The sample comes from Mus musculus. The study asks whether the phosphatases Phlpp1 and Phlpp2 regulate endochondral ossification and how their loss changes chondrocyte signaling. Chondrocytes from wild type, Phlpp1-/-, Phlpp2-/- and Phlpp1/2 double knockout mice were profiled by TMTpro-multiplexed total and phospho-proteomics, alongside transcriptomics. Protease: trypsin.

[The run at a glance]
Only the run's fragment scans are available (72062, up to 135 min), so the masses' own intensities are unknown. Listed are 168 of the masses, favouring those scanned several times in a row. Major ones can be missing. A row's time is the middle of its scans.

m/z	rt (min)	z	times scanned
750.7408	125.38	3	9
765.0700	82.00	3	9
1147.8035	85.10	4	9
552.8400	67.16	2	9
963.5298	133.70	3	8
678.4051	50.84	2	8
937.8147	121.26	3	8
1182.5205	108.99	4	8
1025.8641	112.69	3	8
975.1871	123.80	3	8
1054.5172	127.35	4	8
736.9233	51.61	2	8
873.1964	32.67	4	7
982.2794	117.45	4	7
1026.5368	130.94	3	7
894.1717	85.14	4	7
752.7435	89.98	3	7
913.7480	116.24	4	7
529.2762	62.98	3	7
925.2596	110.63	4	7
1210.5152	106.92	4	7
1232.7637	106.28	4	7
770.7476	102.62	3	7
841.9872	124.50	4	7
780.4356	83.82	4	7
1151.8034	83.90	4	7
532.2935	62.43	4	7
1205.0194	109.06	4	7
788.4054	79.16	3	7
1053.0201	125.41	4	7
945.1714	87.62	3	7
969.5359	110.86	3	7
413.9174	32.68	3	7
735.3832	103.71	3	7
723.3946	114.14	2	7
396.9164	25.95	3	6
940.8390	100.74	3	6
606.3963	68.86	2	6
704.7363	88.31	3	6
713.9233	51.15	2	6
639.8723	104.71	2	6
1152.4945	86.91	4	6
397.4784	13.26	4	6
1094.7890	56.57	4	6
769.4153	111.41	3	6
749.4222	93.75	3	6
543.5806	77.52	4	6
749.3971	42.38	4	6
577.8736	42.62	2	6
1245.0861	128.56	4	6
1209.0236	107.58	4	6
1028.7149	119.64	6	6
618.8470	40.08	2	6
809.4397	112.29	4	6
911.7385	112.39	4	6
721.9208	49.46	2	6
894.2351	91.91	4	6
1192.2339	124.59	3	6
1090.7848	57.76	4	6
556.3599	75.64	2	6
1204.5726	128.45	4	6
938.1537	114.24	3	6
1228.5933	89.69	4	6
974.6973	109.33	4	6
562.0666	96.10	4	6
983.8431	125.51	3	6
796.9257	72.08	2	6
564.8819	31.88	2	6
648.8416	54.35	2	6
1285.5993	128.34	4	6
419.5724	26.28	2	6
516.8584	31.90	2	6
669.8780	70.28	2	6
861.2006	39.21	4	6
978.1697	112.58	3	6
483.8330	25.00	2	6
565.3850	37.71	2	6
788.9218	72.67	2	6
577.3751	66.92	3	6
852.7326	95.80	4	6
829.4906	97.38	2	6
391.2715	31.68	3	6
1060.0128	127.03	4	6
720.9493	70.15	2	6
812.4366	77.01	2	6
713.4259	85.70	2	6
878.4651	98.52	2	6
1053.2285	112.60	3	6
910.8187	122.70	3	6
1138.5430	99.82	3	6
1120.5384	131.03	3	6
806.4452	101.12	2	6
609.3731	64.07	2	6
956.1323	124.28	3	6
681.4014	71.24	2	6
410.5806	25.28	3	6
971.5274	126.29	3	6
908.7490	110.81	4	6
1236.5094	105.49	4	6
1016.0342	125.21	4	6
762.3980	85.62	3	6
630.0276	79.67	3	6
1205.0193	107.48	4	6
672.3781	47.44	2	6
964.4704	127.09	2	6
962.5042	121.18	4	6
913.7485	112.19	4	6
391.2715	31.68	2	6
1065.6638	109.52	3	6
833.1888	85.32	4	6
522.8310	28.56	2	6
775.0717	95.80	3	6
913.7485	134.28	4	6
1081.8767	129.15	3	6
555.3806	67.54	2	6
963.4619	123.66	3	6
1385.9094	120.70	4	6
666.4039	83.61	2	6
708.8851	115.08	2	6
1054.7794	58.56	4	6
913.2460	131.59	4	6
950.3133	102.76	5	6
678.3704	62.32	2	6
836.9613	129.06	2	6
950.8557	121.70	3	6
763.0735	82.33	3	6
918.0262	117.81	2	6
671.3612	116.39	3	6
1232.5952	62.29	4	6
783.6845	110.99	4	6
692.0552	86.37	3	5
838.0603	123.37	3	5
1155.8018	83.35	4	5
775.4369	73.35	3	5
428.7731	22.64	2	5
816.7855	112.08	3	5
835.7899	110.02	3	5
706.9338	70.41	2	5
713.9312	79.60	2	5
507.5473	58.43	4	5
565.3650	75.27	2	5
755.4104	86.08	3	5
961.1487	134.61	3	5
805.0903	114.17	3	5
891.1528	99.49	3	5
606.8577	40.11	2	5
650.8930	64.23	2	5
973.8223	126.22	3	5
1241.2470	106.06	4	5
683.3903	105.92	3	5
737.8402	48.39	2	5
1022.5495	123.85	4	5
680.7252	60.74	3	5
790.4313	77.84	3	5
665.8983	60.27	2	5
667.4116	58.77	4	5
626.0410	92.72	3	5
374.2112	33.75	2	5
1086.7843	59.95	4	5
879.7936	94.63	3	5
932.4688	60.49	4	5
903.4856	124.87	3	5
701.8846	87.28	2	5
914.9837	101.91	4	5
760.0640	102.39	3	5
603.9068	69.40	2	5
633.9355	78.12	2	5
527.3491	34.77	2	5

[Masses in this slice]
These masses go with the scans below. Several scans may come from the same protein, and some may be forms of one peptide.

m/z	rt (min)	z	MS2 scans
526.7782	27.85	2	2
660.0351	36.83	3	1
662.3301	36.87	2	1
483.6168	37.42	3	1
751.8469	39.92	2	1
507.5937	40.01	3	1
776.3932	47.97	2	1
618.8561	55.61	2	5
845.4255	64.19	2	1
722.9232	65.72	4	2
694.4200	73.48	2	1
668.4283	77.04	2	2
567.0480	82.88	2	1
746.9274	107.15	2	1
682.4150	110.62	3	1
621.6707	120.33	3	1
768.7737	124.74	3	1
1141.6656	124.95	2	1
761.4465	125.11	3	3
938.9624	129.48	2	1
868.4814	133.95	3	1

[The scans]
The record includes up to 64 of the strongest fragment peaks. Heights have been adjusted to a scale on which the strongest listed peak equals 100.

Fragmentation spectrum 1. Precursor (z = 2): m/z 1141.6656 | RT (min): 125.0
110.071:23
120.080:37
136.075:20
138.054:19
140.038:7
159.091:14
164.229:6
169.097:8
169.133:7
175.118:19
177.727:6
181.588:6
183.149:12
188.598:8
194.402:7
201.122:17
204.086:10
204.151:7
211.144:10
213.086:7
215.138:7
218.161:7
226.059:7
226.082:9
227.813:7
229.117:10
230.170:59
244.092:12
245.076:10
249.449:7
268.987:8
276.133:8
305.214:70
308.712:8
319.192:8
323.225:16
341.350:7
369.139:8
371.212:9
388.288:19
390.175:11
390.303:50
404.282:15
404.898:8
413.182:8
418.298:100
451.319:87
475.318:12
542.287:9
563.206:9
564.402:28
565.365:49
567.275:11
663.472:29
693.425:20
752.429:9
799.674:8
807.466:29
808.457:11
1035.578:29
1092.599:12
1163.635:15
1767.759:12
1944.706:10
Matched peaks: {"y1": 451.319, "y2": 564.402, "y3": 663.472, "b1": 418.298, "b2": 565.365, "b3": 693.425, "b4": 807.466, "b6": 1035.578, "b7": 1092.599, "b8": 1163.635, "a1": 390.303, "internal-LD-CO": 201.122, "internal-LD": 229.117, "internal-DGA": 244.092, "internal-DE": 245.076, "internal-FQ": 276.133, "internal-FQN": 390.175, "F immonium": 120.080, "cleaved tag": 305.214}
First choice: (tmtpro)-IFQNLDGALDEVVLK(tmtpro), high

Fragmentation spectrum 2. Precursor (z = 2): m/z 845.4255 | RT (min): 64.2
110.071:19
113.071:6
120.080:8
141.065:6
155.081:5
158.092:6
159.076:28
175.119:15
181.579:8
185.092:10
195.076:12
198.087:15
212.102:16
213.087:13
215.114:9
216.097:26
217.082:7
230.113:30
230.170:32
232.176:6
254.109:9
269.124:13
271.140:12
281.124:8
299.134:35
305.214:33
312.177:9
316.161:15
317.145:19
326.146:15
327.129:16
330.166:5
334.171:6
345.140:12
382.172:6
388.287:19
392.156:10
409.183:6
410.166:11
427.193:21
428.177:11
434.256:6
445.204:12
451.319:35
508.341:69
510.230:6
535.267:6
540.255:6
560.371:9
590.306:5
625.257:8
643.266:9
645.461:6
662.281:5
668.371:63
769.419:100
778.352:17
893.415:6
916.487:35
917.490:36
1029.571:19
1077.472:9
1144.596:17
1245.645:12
Matched peaks: {"y1": 451.319, "y2": 508.341, "y3": 668.371, "y4": 769.419, "y5": 916.487, "y6": 1029.571, "y7": 1144.596, "y8": 1245.645, "b2": 159.076, "b3": 216.097, "b4": 317.145, "b5": 445.204, "b2-H2O": 141.065, "b3-H2O": 198.087, "b4-H2O": 299.134, "b5-H2O": 427.193, "b5-NH3": 428.177, "b7-H2O": 643.266, "internal-TQ-H2O": 212.102, "internal-TD": 217.082, "internal-TQ": 230.113, "internal-QTD-H2O": 327.129, "internal-TDL": 330.166, "internal-QTD": 345.140, "F immonium": 120.080, "cleaved tag": 305.214, "y5 M+1": 917.490}
First choice: TGGTQTDLFTC(cam)GK(tmtpro), high

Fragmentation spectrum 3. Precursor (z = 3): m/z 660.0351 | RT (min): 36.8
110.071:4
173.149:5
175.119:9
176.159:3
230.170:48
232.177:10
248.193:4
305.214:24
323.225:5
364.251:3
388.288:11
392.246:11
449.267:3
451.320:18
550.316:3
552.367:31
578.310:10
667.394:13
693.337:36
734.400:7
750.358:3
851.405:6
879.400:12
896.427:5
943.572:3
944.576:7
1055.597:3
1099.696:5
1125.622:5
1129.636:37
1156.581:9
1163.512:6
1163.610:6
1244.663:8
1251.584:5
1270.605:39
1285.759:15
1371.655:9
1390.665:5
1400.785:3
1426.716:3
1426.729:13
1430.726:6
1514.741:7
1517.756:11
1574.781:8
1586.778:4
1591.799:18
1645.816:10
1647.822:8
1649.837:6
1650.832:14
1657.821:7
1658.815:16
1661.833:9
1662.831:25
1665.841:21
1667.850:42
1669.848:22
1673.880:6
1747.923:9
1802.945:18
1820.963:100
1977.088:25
Matched peaks: {"y1": 451.320, "y2": 552.367, "y3": 667.394, "y4": 1099.696, "y6": 1285.759, "y7": 1400.785, "b1": 392.246, "b2": 449.267, "b3": 578.310, "b4": 693.337, "b5": 750.358, "b6": 879.400, "b8": 1426.729, "a1": 364.251, "a3": 550.316, "a6": 851.405, "internal-DGEK(tmtpro)": 734.400, "cleaved tag": 305.214}
First choice: (tmtpro)-SGEDGEK(tmtpro)DTK(tmtpro), high

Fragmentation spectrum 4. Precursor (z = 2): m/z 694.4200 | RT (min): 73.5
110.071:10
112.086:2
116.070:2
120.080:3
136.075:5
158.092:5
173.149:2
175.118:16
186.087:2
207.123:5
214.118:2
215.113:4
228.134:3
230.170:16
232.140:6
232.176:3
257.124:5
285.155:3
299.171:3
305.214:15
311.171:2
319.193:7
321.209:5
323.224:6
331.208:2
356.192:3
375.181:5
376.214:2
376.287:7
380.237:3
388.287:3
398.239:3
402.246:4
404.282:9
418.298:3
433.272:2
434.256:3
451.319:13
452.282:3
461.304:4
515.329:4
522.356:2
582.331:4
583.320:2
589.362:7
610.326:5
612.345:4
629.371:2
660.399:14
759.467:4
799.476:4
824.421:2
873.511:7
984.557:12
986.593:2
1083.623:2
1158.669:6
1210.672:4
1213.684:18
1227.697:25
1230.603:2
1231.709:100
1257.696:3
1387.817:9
Matched peaks: {"y1": 175.118, "y2": 232.140, "y3": 331.208, "y4": 402.246, "y5": 515.329, "y6": 629.371, "y8": 799.476, "y10": 984.557, "b1": 404.282, "b2": 461.304, "b3": 589.362, "b4": 660.399, "b5": 759.467, "b6": 873.511, "b7": 986.593, "y1-NH3": 158.092, "y2-NH3": 215.113, "y6-NH3": 612.345, "a1": 376.287, "internal-AVG": 228.134, "internal-GQA": 257.124, "internal-AVN": 285.155, "internal-QAV": 299.171, "internal-GQAV": 356.192, "internal-AVNL": 398.239, "R-NH3 immonium": 112.086, "cleaved tag": 305.214}
First choice: (tmtpro)-VGQAVNLAVGR, high

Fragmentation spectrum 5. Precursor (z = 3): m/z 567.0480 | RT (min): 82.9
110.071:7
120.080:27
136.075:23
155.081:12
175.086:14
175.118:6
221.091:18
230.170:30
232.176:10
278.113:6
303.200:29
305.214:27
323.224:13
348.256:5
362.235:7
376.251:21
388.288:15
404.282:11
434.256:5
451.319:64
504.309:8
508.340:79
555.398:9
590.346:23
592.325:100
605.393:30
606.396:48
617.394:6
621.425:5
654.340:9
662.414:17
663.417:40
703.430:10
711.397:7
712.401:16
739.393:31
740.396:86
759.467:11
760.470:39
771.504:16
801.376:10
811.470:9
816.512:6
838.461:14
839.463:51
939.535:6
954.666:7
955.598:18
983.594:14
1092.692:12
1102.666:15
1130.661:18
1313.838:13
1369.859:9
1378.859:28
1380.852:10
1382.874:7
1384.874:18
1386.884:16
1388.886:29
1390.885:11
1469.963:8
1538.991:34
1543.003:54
Matched peaks: {"y1": 451.319, "y4^2": 555.398, "b1": 362.235, "b3": 590.346, "b4": 703.430, "b5": 816.512, "cleaved tag": 305.214}
First choice: (tmtpro)-GIDLLK(tmtpro)K(tmtpro), low; alternatively (tmtpro)-GLDLLK(tmtpro)K(tmtpro), very low
Likely co-fragmented peptide: (tmtpro)-ATDFVVPGPGK(tmtpro), charge 3, m/z 566.00; its peaks: y2 508.340, b3 592.325, y3 605.393, y4 662.414, b4 739.393, y5 759.467, b5 838.461

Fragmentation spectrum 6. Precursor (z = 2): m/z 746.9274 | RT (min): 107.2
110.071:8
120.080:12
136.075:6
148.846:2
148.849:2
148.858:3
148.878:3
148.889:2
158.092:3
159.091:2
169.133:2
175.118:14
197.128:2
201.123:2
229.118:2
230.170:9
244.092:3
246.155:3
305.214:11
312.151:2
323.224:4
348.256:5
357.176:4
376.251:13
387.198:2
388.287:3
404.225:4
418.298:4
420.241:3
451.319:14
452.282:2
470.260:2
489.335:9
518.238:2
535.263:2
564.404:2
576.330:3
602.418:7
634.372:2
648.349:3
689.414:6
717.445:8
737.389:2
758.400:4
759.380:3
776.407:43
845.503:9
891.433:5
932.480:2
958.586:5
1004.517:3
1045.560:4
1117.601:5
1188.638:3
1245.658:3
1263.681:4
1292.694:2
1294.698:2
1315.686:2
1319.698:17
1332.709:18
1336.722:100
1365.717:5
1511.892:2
Matched peaks: {"y1": 175.118, "y2": 246.155, "y4": 404.225, "y5": 535.263, "y6": 648.349, "y7": 776.407, "y8": 891.433, "y9": 1004.517, "y10": 1117.601, "b1": 376.251, "b2": 489.335, "b3": 602.418, "b4": 717.445, "b5": 845.503, "b6": 958.586, "y1-NH3": 158.092, "y4-NH3": 387.198, "y5-NH3": 518.238, "y7-H2O": 758.400, "y7-NH3": 759.380, "a1": 348.256, "internal-LDQ": 357.176, "internal-LLDQ": 470.260, "cleaved tag": 305.214}
First choice: (tmtpro)-ALLDQLMGTAR, high

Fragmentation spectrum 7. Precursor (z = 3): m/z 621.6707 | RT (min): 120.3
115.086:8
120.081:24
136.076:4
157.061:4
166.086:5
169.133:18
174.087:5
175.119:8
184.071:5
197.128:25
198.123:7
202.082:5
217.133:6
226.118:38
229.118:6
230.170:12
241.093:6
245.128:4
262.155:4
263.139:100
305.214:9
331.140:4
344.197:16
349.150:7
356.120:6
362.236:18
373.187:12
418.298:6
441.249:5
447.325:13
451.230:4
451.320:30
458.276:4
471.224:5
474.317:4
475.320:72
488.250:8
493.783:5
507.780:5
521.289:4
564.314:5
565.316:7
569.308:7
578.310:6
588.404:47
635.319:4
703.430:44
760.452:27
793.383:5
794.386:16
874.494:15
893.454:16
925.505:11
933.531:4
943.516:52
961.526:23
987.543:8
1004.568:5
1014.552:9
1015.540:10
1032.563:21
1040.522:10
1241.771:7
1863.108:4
Matched peaks: {"y1": 166.086, "y2": 263.139, "y4": 488.250, "y5": 635.319, "b1": 362.236, "b2": 475.320, "b3": 588.404, "b4": 703.430, "b5": 760.452, "b6": 874.494, "b7": 961.526, "b8": 1032.563, "y2-H2O": 245.128, "y3-H2O": 373.187, "y4-NH3": 471.224, "b7-H2O": 943.516, "b8-H2O": 1014.552, "b8-NH3": 1015.540, "a2": 447.325, "a7": 933.531, "a8": 1004.568, "internal-PV-CO": 169.133, "internal-NS-CO": 174.087, "internal-NS-H2O": 184.071, "internal-PV": 197.128, "internal-PQ-CO": 198.123, "internal-NS": 202.082, "internal-PQ": 226.118, "internal-LD": 229.118, "internal-PVF": 344.197, "internal-PVFP": 441.249, "internal-PVFPQ": 569.308, "F immonium": 120.081, "cleaved tag": 305.214}
First choice: (tmtpro)-GILDGNSAPVFPQPF, high

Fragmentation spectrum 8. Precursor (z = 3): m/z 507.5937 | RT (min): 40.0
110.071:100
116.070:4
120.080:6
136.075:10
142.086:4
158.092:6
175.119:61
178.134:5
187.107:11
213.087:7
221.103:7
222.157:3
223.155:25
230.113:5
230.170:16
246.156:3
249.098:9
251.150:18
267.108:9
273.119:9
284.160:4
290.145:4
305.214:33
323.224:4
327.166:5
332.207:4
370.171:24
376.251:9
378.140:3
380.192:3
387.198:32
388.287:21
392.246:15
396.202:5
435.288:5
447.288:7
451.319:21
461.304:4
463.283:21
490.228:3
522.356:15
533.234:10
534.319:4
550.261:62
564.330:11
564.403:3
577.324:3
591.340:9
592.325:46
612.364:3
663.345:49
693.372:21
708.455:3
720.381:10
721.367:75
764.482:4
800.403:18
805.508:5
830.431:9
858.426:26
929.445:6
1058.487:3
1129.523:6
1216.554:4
Matched peaks: {"y1": 175.119, "y2": 290.145, "y3": 387.198, "y4": 550.261, "y5": 663.345, "y6": 800.403, "y7": 929.445, "y8": 1058.487, "y9": 1129.523, "b1": 392.246, "b2": 463.283, "b3": 592.325, "b4": 721.367, "b5": 858.426, "y1-NH3": 158.092, "y2-NH3": 273.119, "y3-NH3": 370.171, "y4-NH3": 533.234, "a2": 435.288, "a3": 564.330, "a4": 693.372, "a5": 830.431, "internal-PD": 213.087, "internal-HI-CO": 223.155, "internal-EH-H2O": 249.098, "internal-HI": 251.150, "internal-EH": 267.108, "internal-EHI": 380.192, "H immonium": 110.071, "Y immonium": 136.075, "cleaved tag": 305.214}
First choice: (tmtpro)-SAEEHIYPDR, high

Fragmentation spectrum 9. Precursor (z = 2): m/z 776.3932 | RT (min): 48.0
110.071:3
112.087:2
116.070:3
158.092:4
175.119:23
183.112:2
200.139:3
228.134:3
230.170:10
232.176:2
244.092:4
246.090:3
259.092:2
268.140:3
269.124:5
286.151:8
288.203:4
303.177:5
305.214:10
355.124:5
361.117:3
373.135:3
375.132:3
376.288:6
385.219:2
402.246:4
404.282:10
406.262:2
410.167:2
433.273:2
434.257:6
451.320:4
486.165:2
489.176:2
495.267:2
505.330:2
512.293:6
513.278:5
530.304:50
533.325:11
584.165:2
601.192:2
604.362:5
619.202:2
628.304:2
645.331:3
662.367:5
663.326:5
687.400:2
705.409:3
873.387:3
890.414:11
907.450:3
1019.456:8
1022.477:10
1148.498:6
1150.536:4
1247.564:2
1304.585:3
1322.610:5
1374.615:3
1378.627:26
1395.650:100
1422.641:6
Matched peaks: {"y1": 175.119, "y2": 303.177, "y3": 402.246, "y4": 530.304, "y5": 645.331, "y7": 890.414, "y8": 1019.456, "y9": 1148.498, "b1": 404.282, "b2": 533.325, "b3": 662.367, "b5": 907.450, "b6": 1022.477, "b7": 1150.536, "y1-NH3": 158.092, "y2-NH3": 286.151, "y3-NH3": 385.219, "y4-H2O": 512.293, "y4-NH3": 513.278, "y5-NH3": 628.304, "y7-NH3": 873.387, "a1": 376.288, "a2": 505.330, "internal-QV-CO": 200.139, "internal-QV": 228.134, "internal-EN": 244.092, "internal-NM": 246.090, "internal-EE": 259.092, "internal-EEN-H2O": 355.124, "internal-NMD": 361.117, "internal-EEN": 373.135, "internal-ENM": 375.132, "internal-NMDQ": 489.176, "R-NH3 immonium": 112.087, "cleaved tag": 305.214}
First choice: (tmtpro)-VEENMDQVQR, high

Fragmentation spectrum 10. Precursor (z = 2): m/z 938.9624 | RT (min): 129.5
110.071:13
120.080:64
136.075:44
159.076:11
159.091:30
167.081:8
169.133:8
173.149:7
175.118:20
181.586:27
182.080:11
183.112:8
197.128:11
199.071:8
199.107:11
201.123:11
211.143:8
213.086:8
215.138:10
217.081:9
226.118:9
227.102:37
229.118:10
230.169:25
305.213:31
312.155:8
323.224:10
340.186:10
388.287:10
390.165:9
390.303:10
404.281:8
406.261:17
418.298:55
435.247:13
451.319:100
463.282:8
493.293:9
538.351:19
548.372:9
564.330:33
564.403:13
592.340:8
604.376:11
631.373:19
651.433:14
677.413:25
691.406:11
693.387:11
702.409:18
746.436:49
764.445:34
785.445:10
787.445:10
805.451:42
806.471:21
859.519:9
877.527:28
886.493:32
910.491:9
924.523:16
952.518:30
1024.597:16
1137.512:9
Matched peaks: {"y1": 182.080, "b1": 418.298, "b2": 604.376, "b3": 691.406, "b4": 805.451, "b5": 952.518, "b4-H2O": 787.445, "a1": 390.303, "a5": 924.523, "F immonium": 120.080, "Y immonium": 136.075, "W immonium": 159.091, "cleaved tag": 305.213}
First choice: (tmtpro)-LWSNFWGGLSADGY, low

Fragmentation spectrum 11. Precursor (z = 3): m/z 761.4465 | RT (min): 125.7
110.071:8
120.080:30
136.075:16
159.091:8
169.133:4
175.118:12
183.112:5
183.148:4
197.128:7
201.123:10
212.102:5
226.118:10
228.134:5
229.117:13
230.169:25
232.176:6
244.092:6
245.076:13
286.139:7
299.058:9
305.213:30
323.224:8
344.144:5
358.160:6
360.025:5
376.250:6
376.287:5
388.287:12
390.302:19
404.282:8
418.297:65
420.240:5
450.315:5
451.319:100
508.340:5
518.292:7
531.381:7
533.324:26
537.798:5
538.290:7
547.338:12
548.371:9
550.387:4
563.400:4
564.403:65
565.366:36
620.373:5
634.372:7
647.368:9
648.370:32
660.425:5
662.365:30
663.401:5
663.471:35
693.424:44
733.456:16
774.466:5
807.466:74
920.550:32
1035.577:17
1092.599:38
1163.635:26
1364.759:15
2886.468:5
The same neutral mass as scan 1, at another charge. Shared peaks include that scan's b3, b4, b6, b7, b8, y1, y2 and y3.
Matched peaks: {"y1": 451.319, "y2": 564.403, "y3": 663.471, "b1": 418.297, "b2": 565.366, "b3": 693.424, "b4": 807.466, "b5": 920.550, "b6": 1035.577, "b7": 1092.599, "b8": 1163.635, "a1": 390.302, "internal-LD-CO": 201.123, "internal-NL": 228.134, "internal-LD": 229.117, "internal-DGA": 244.092, "internal-DE": 245.076, "internal-LDG": 286.139, "internal-DEV": 344.144, "internal-LDE": 358.160, "F immonium": 120.080, "cleaved tag": 305.213}
First choice: (tmtpro)-IFQNLDGALDEVVLK(tmtpro), high

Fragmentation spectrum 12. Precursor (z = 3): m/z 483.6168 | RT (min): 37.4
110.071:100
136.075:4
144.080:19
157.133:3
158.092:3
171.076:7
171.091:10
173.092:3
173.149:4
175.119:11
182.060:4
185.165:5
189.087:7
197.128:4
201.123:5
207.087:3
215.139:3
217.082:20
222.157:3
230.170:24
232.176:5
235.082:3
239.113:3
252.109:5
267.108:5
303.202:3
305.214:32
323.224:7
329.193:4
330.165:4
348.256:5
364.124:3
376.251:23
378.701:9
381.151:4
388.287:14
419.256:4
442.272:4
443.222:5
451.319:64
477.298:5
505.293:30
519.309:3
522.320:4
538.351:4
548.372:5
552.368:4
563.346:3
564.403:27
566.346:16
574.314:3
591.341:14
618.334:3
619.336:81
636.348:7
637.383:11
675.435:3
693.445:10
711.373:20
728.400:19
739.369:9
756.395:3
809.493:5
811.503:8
Matched peaks: {"y1": 451.319, "y2": 564.403, "y3": 693.445, "b1": 376.251, "b2": 505.293, "b3": 619.336, "b4": 756.395, "b4^2": 378.701, "b5^2": 443.222, "y3-H2O": 675.435, "b4-NH3": 739.369, "a1": 348.256, "a2": 477.298, "a3": 591.341, "a4": 728.400, "internal-HE-CO": 239.113, "internal-NH": 252.109, "internal-HE": 267.108, "internal-ENH": 381.151, "H immonium": 110.071, "cleaved tag": 305.214}
First choice: (tmtpro)-AENHELK(tmtpro), high

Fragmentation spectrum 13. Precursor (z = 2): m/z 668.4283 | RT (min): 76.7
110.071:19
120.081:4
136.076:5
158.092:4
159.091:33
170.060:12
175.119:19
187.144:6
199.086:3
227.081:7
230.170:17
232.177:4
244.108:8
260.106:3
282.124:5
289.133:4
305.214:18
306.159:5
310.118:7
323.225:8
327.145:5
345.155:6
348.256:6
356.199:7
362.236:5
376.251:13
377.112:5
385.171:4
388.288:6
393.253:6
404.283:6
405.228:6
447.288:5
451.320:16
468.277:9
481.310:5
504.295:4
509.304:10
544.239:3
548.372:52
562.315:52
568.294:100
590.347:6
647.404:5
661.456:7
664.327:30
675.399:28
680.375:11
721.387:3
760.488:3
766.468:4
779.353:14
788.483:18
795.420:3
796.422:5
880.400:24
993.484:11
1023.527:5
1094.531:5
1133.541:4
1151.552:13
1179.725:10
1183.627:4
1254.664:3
Matched peaks: {"y1": 451.320, "y2": 548.372, "y3": 661.456, "b1": 376.251, "b2": 447.288, "b3": 562.315, "b4": 675.399, "b5": 788.483, "a1": 348.256, "a4": 647.404, "a5": 760.488, "cleaved tag": 305.214}
First choice: (tmtpro)-AADILPK(tmtpro), high

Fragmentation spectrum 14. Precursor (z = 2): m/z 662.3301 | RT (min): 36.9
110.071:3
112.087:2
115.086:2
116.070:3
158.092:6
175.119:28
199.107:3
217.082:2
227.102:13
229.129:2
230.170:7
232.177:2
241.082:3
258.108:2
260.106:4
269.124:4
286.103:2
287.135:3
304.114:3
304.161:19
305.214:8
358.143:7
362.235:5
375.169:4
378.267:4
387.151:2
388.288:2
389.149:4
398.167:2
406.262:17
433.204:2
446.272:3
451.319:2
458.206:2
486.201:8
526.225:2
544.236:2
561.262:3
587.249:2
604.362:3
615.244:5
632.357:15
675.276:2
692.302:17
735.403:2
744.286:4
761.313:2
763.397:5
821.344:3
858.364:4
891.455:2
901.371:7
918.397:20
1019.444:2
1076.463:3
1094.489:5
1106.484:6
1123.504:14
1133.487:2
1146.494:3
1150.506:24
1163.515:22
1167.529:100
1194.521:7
Matched peaks: {"y1": 175.119, "y2": 304.161, "y3": 433.204, "y4": 561.262, "y5": 692.302, "y6": 821.344, "y7": 918.397, "b1": 406.262, "b3": 632.357, "b4": 763.397, "b5": 891.455, "y1-NH3": 158.092, "y2-NH3": 287.135, "y4-NH3": 544.236, "y5-NH3": 675.276, "y7-NH3": 901.371, "a1": 378.267, "a3": 604.362, "a4": 735.403, "internal-PEM": 358.143, "internal-QEE": 387.151, "internal-EMQ": 389.149, "internal-PEMQ": 486.201, "internal-PEMQE": 615.244, "internal-PEMQEE": 744.286, "R-NH3 immonium": 112.087, "cleaved tag": 305.214}
First choice: (tmtpro)-TPEMQEER, high

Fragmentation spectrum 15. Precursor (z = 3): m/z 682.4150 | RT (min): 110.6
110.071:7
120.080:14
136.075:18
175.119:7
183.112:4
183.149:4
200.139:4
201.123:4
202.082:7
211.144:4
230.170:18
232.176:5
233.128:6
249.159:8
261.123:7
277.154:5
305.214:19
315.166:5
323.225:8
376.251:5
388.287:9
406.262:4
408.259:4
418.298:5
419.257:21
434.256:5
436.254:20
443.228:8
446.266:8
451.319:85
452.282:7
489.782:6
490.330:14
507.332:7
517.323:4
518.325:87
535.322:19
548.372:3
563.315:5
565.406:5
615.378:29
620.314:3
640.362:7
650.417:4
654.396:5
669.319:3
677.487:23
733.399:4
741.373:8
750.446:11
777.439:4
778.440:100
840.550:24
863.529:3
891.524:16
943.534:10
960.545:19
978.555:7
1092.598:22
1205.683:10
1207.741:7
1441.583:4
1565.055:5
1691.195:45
Matched peaks: {"y1": 451.319, "y3": 677.487, "y4": 840.550, "b1": 419.257, "b2": 518.325, "b3": 615.378, "b4": 778.440, "b5": 891.524, "b6": 978.555, "b7": 1092.598, "b8": 1205.683, "b6-H2O": 960.545, "a2": 490.330, "a4": 750.446, "a5": 863.529, "internal-IS-H2O": 183.112, "internal-IS": 201.123, "internal-SN": 202.082, "internal-PY-CO": 233.128, "internal-YI-CO": 249.159, "internal-PY": 261.123, "internal-YI": 277.154, "internal-ISN": 315.166, "Y immonium": 136.075, "cleaved tag": 305.214}
First choice: (tmtpro)-NVPYISNIYLIK(tmtpro), high

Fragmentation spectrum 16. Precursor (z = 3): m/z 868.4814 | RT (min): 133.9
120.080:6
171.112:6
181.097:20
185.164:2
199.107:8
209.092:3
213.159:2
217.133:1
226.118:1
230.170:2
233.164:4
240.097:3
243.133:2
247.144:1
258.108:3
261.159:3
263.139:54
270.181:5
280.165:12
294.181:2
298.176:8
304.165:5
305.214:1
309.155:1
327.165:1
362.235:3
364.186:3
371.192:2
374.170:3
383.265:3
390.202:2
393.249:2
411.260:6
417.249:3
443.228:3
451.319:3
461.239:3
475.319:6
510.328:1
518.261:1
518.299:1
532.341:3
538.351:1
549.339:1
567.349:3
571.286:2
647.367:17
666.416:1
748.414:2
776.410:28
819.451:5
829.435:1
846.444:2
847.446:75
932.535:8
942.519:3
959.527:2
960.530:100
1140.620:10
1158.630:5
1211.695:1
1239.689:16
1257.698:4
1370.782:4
Matched peaks: {"y2": 263.139, "y3": 364.186, "y4": 461.239, "b1": 362.235, "b2": 475.319, "b3": 532.341, "b4": 647.367, "b5": 776.410, "b6": 847.446, "b7": 960.530, "b9": 1158.630, "b10": 1257.698, "b11": 1370.782, "y4-H2O": 443.228, "y5-H2O": 571.286, "b6-H2O": 829.435, "b7-H2O": 942.519, "b9-H2O": 1140.620, "b10-H2O": 1239.689, "a5": 748.414, "a6": 819.451, "a7": 932.535, "internal-IG": 171.112, "internal-PT-H2O": 181.097, "internal-VL-CO": 185.164, "internal-PT": 199.107, "internal-VL": 213.159, "internal-QP": 226.118, "internal-FI-CO": 233.164, "internal-EQ-H2O": 240.097, "internal-IE": 243.133, "internal-VF": 247.144, "internal-EQ": 258.108, "internal-FI": 261.159, "internal-LVG": 270.181, "internal-PTV-H2O": 280.165, "internal-PTV": 298.176, "internal-GVF": 304.165, "internal-QPT-H2O": 309.155, "internal-QPT": 327.165, "internal-IEQ": 371.192, "internal-FIE": 390.202, "internal-LPTV": 411.260, "internal-GVFI": 417.249, "internal-PTVLV": 510.328, "internal-FIEQ": 518.261, "internal-PTVLVG": 567.349, "F immonium": 120.080, "cleaved tag": 305.214}
First choice: (tmtpro)-GIGDEALPTVLVGVFIEQPTPF, high

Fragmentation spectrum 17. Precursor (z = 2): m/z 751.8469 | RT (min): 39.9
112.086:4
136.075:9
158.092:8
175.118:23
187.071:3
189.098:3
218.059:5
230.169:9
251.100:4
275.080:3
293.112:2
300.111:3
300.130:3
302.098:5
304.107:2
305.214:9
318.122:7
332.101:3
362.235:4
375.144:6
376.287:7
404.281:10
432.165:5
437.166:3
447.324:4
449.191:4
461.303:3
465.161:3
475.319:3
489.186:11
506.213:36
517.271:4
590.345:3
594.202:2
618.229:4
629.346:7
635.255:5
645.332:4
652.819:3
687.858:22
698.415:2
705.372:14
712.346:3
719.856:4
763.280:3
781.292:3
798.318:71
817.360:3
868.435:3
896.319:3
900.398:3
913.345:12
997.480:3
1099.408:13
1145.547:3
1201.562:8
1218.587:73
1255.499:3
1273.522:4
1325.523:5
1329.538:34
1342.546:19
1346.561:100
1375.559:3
Matched peaks: {"y1": 175.118, "y4": 449.191, "y5": 506.213, "y6": 635.255, "y7": 798.318, "y8": 913.345, "y10": 1099.408, "b1": 404.281, "b2": 461.303, "b3": 590.345, "b4": 705.372, "b5": 868.435, "b6": 997.480, "y1-NH3": 158.092, "y2-NH3": 318.122, "y3-NH3": 375.144, "y4-NH3": 432.165, "y5-NH3": 489.186, "y6-NH3": 618.229, "y7-NH3": 781.292, "y8-NH3": 896.319, "a1": 376.287, "internal-GE": 187.071, "internal-GC(cam)": 218.059, "internal-GGC(cam)": 275.080, "internal-YE": 293.112, "internal-GED": 302.098, "internal-GGGC(cam)": 332.101, "internal-GEDY": 465.161, "R-NH3 immonium": 112.086, "Y immonium": 136.075, "cleaved tag": 305.214}
First choice: (tmtpro)-VGEDYEGGGC(cam)R, high

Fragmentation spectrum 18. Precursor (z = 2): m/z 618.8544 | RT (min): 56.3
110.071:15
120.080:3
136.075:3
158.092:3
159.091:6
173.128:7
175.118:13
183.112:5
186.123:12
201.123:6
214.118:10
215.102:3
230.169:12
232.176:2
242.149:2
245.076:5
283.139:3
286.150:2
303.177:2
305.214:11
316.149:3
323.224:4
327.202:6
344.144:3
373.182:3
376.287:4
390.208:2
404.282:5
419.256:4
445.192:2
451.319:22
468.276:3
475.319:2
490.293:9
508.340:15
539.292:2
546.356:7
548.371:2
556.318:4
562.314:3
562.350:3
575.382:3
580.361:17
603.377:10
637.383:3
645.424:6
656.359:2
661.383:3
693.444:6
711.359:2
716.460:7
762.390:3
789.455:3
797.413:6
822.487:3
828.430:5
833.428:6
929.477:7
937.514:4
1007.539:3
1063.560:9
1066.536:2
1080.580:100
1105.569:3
Matched peaks: {"y1": 175.118, "y2": 303.177, "y3": 390.208, "y7": 762.390, "y8": 833.428, "b1": 404.282, "b2": 475.319, "b3": 546.356, "b4": 645.424, "b5": 716.460, "y1-NH3": 158.092, "y2-NH3": 286.150, "y3-NH3": 373.182, "a1": 376.287, "cleaved tag": 305.214}
First choice: (tmtpro)-VAAVAMSQR, fairly high
Likely co-fragmented peptide: (tmtpro)-NALWHTGNTPGQVR, charge 3, m/z 619.00; its peaks: b2 490.293, y5 556.318, b3 603.377, b4 789.455, y8 828.430, y9 929.477, y10 1066.536

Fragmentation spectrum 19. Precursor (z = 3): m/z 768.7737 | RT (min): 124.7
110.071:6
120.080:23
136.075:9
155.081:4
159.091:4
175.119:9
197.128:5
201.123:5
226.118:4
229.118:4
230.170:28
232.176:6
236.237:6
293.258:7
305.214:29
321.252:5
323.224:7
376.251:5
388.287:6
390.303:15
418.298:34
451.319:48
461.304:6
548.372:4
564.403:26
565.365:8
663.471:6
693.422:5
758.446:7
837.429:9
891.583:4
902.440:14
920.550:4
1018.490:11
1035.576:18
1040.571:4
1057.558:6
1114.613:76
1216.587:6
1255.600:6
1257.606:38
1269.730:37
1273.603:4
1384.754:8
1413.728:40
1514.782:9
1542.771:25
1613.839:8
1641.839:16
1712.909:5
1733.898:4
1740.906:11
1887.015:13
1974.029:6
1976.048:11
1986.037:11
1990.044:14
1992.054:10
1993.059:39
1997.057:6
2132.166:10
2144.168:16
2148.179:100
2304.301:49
Relative to scan 11, the neutral mass is about 21.98 Da heavier. The peaks in common include that scan's b1, b2, b3, b5, y1, y2 and y3. Shifted by that mass: scan 11's b6 to 1057.558.
Matched peaks: {"y1": 451.319, "y2": 564.403, "y3": 663.471, "y5": 891.583, "y10": 1384.754, "y14": 1887.015, "b1": 418.298, "b2": 565.365, "b3": 693.422, "b5": 920.550, "b6": 1057.558, "b10": 1413.728, "b11": 1542.771, "b12": 1641.839, "b13": 1740.906, "a1": 390.303, "a11": 1514.782, "a12": 1613.839, "a13": 1712.909, "parent": 2304.301, "F immonium": 120.080, "cleaved tag": 305.214}
First choice: (tmtpro)-IFQNLDGALDEVVLK(tmtpro) and a sodium ion in place of a proton (+21.982 Da), position not fixed by the fragments, fairly high

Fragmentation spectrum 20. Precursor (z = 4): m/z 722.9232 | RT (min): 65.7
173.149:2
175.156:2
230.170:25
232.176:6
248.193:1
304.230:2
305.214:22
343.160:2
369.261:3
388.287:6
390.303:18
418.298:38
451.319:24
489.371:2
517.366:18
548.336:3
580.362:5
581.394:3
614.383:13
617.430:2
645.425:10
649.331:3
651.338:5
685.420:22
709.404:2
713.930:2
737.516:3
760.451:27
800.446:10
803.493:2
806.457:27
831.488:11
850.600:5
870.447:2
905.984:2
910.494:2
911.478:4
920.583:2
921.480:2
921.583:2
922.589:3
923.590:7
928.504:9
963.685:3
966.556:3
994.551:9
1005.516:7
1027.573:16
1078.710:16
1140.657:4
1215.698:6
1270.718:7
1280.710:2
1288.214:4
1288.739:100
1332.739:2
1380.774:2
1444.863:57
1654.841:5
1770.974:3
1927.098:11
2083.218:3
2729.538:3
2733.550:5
Matched peaks: {"y1": 451.319, "y2": 580.362, "y3": 709.404, "y4": 806.457, "y5": 921.480, "y11^2": 905.984, "b1": 737.516, "b1^2": 369.261, "b2": 850.600, "b3": 963.685, "b4": 1078.710, "b11": 2083.218, "cleaved tag": 305.214}
First choice: (tmtpro)-K(tmtpro)LLDGPSTDK(tmtpro)DPEEK(tmtpro), high
Likely co-fragmented peptide: (tmtpro)-IVQDAYK(tmtpro), charge 2, m/z 722.94; its peaks: b2 517.366, y2 614.383, b3 645.425, y3 685.420, b4 760.451, y4 800.446, b5 831.488, y5 928.504, b6 994.551, y6 1027.573

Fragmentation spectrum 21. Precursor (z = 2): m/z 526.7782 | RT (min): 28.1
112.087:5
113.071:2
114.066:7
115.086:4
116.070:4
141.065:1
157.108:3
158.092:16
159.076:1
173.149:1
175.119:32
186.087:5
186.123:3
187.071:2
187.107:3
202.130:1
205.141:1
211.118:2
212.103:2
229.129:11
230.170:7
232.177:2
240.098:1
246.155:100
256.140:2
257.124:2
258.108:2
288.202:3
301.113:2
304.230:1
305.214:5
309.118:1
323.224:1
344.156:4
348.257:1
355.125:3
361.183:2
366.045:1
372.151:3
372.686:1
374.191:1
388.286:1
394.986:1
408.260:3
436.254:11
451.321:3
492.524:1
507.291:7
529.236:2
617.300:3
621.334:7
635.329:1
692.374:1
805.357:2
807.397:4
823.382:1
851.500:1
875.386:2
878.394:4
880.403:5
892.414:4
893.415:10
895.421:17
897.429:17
Matched peaks: {"y1": 175.119, "y2": 246.155, "y3": 361.183, "y6": 617.300, "b1": 436.254, "b2": 507.291, "b3": 621.334, "b4": 692.374, "b5": 807.397, "y1-H2O": 157.108, "y1-NH3": 158.092, "y2-NH3": 229.129, "y3-NH3": 344.156, "y5-NH3": 529.236, "a1": 408.260, "internal-AD-CO": 159.076, "internal-AN": 186.087, "internal-AD": 187.071, "internal-ANA": 257.124, "internal-ADA": 258.108, "internal-NAD": 301.113, "internal-ANAD": 372.151, "R-NH3 immonium": 112.087, "cleaved tag": 305.214}
First choice: (tmtpro)-MANADAR, high

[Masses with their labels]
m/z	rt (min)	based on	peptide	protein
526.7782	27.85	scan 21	(tmtpro)-MANADAR	Plod1
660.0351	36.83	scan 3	(tmtpro)-SGEDGEK(tmtpro)DTK(tmtpro)	Matr3
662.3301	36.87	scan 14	(tmtpro)-TPEMQEER	Dhx37
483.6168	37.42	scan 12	(tmtpro)-AENHELK(tmtpro)	Galnt5
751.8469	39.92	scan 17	(tmtpro)-VGEDYEGGGC(cam)R	Plod1
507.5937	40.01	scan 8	(tmtpro)-SAEEHIYPDR	Plod1
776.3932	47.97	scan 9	(tmtpro)-VEENMDQVQR	Galnt5
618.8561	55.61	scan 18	(tmtpro)-VAAVAMSQR	Dhx37
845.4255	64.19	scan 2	TGGTQTDLFTC(cam)GK(tmtpro)	Tcea1
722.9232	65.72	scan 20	(tmtpro)-K(tmtpro)LLDGPSTDK(tmtpro)DPEEK(tmtpro)	Tcea1
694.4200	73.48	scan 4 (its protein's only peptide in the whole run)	(tmtpro)-VGQAVNLAVGR	Ctnnal1 (rests on one peptide)
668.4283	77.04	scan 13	(tmtpro)-AADILPK(tmtpro)	Trap1
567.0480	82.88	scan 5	(tmtpro)-GIDLLK(tmtpro)K(tmtpro) (uncertain)	Matr3 (or a close relative), if the peptide is right
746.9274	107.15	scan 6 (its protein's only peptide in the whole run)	(tmtpro)-ALLDQLMGTAR	Luc7l (rests on one peptide)
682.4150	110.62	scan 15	(tmtpro)-NVPYISNIYLIK(tmtpro)	Plod1
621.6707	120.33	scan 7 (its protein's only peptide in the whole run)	(tmtpro)-GILDGNSAPVFPQPF	Adprh (rests on one peptide)
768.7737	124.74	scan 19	(tmtpro)-IFQNLDGALDEVVLK(tmtpro) plus a sodium ion in place of a proton (+21.982 Da), site not determined	Plod1
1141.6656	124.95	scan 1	(tmtpro)-IFQNLDGALDEVVLK(tmtpro)	Plod1
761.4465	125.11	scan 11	(tmtpro)-IFQNLDGALDEVVLK(tmtpro)	Plod1
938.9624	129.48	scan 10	(tmtpro)-LWSNFWGGLSADGY (uncertain)	Plod1, if the peptide is right
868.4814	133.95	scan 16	(tmtpro)-GIGDEALPTVLVGVFIEQPTPF	Plod1

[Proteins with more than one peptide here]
- Scans 1, 8, 11, 15, 16, 17, 19 and 21: 6 peptides of Procollagen-lysine,2-oxoglutarate 5-dioxygenase 1 (Plod1, Q9R0E2). These scans cover residues 128-137, 207-221, 280-301, 357-363, 448-459 and 672-682 of its 728 residues. Scan 10 may belong here too.
- Scans 2 and 20: 2 peptides of Transcription elongation factor A protein 1 (Tcea1, P10711). These scans cover residues 75-89 and 253-265 of its 301 residues.
- Scans 9 and 12: 2 peptides of Polypeptide N-acetylgalactosaminyltransferase 5 (Galnt5, Q8C102). These scans cover residues 90-106 of its 930 residues.
- Scans 14 and 18: 2 peptides of DEAH (Asp-Glu-Ala-His) box polypeptide 37 (Dhx37, Q6NZL1). These scans cover residues 238-245 and 305-313 of its 1150 residues.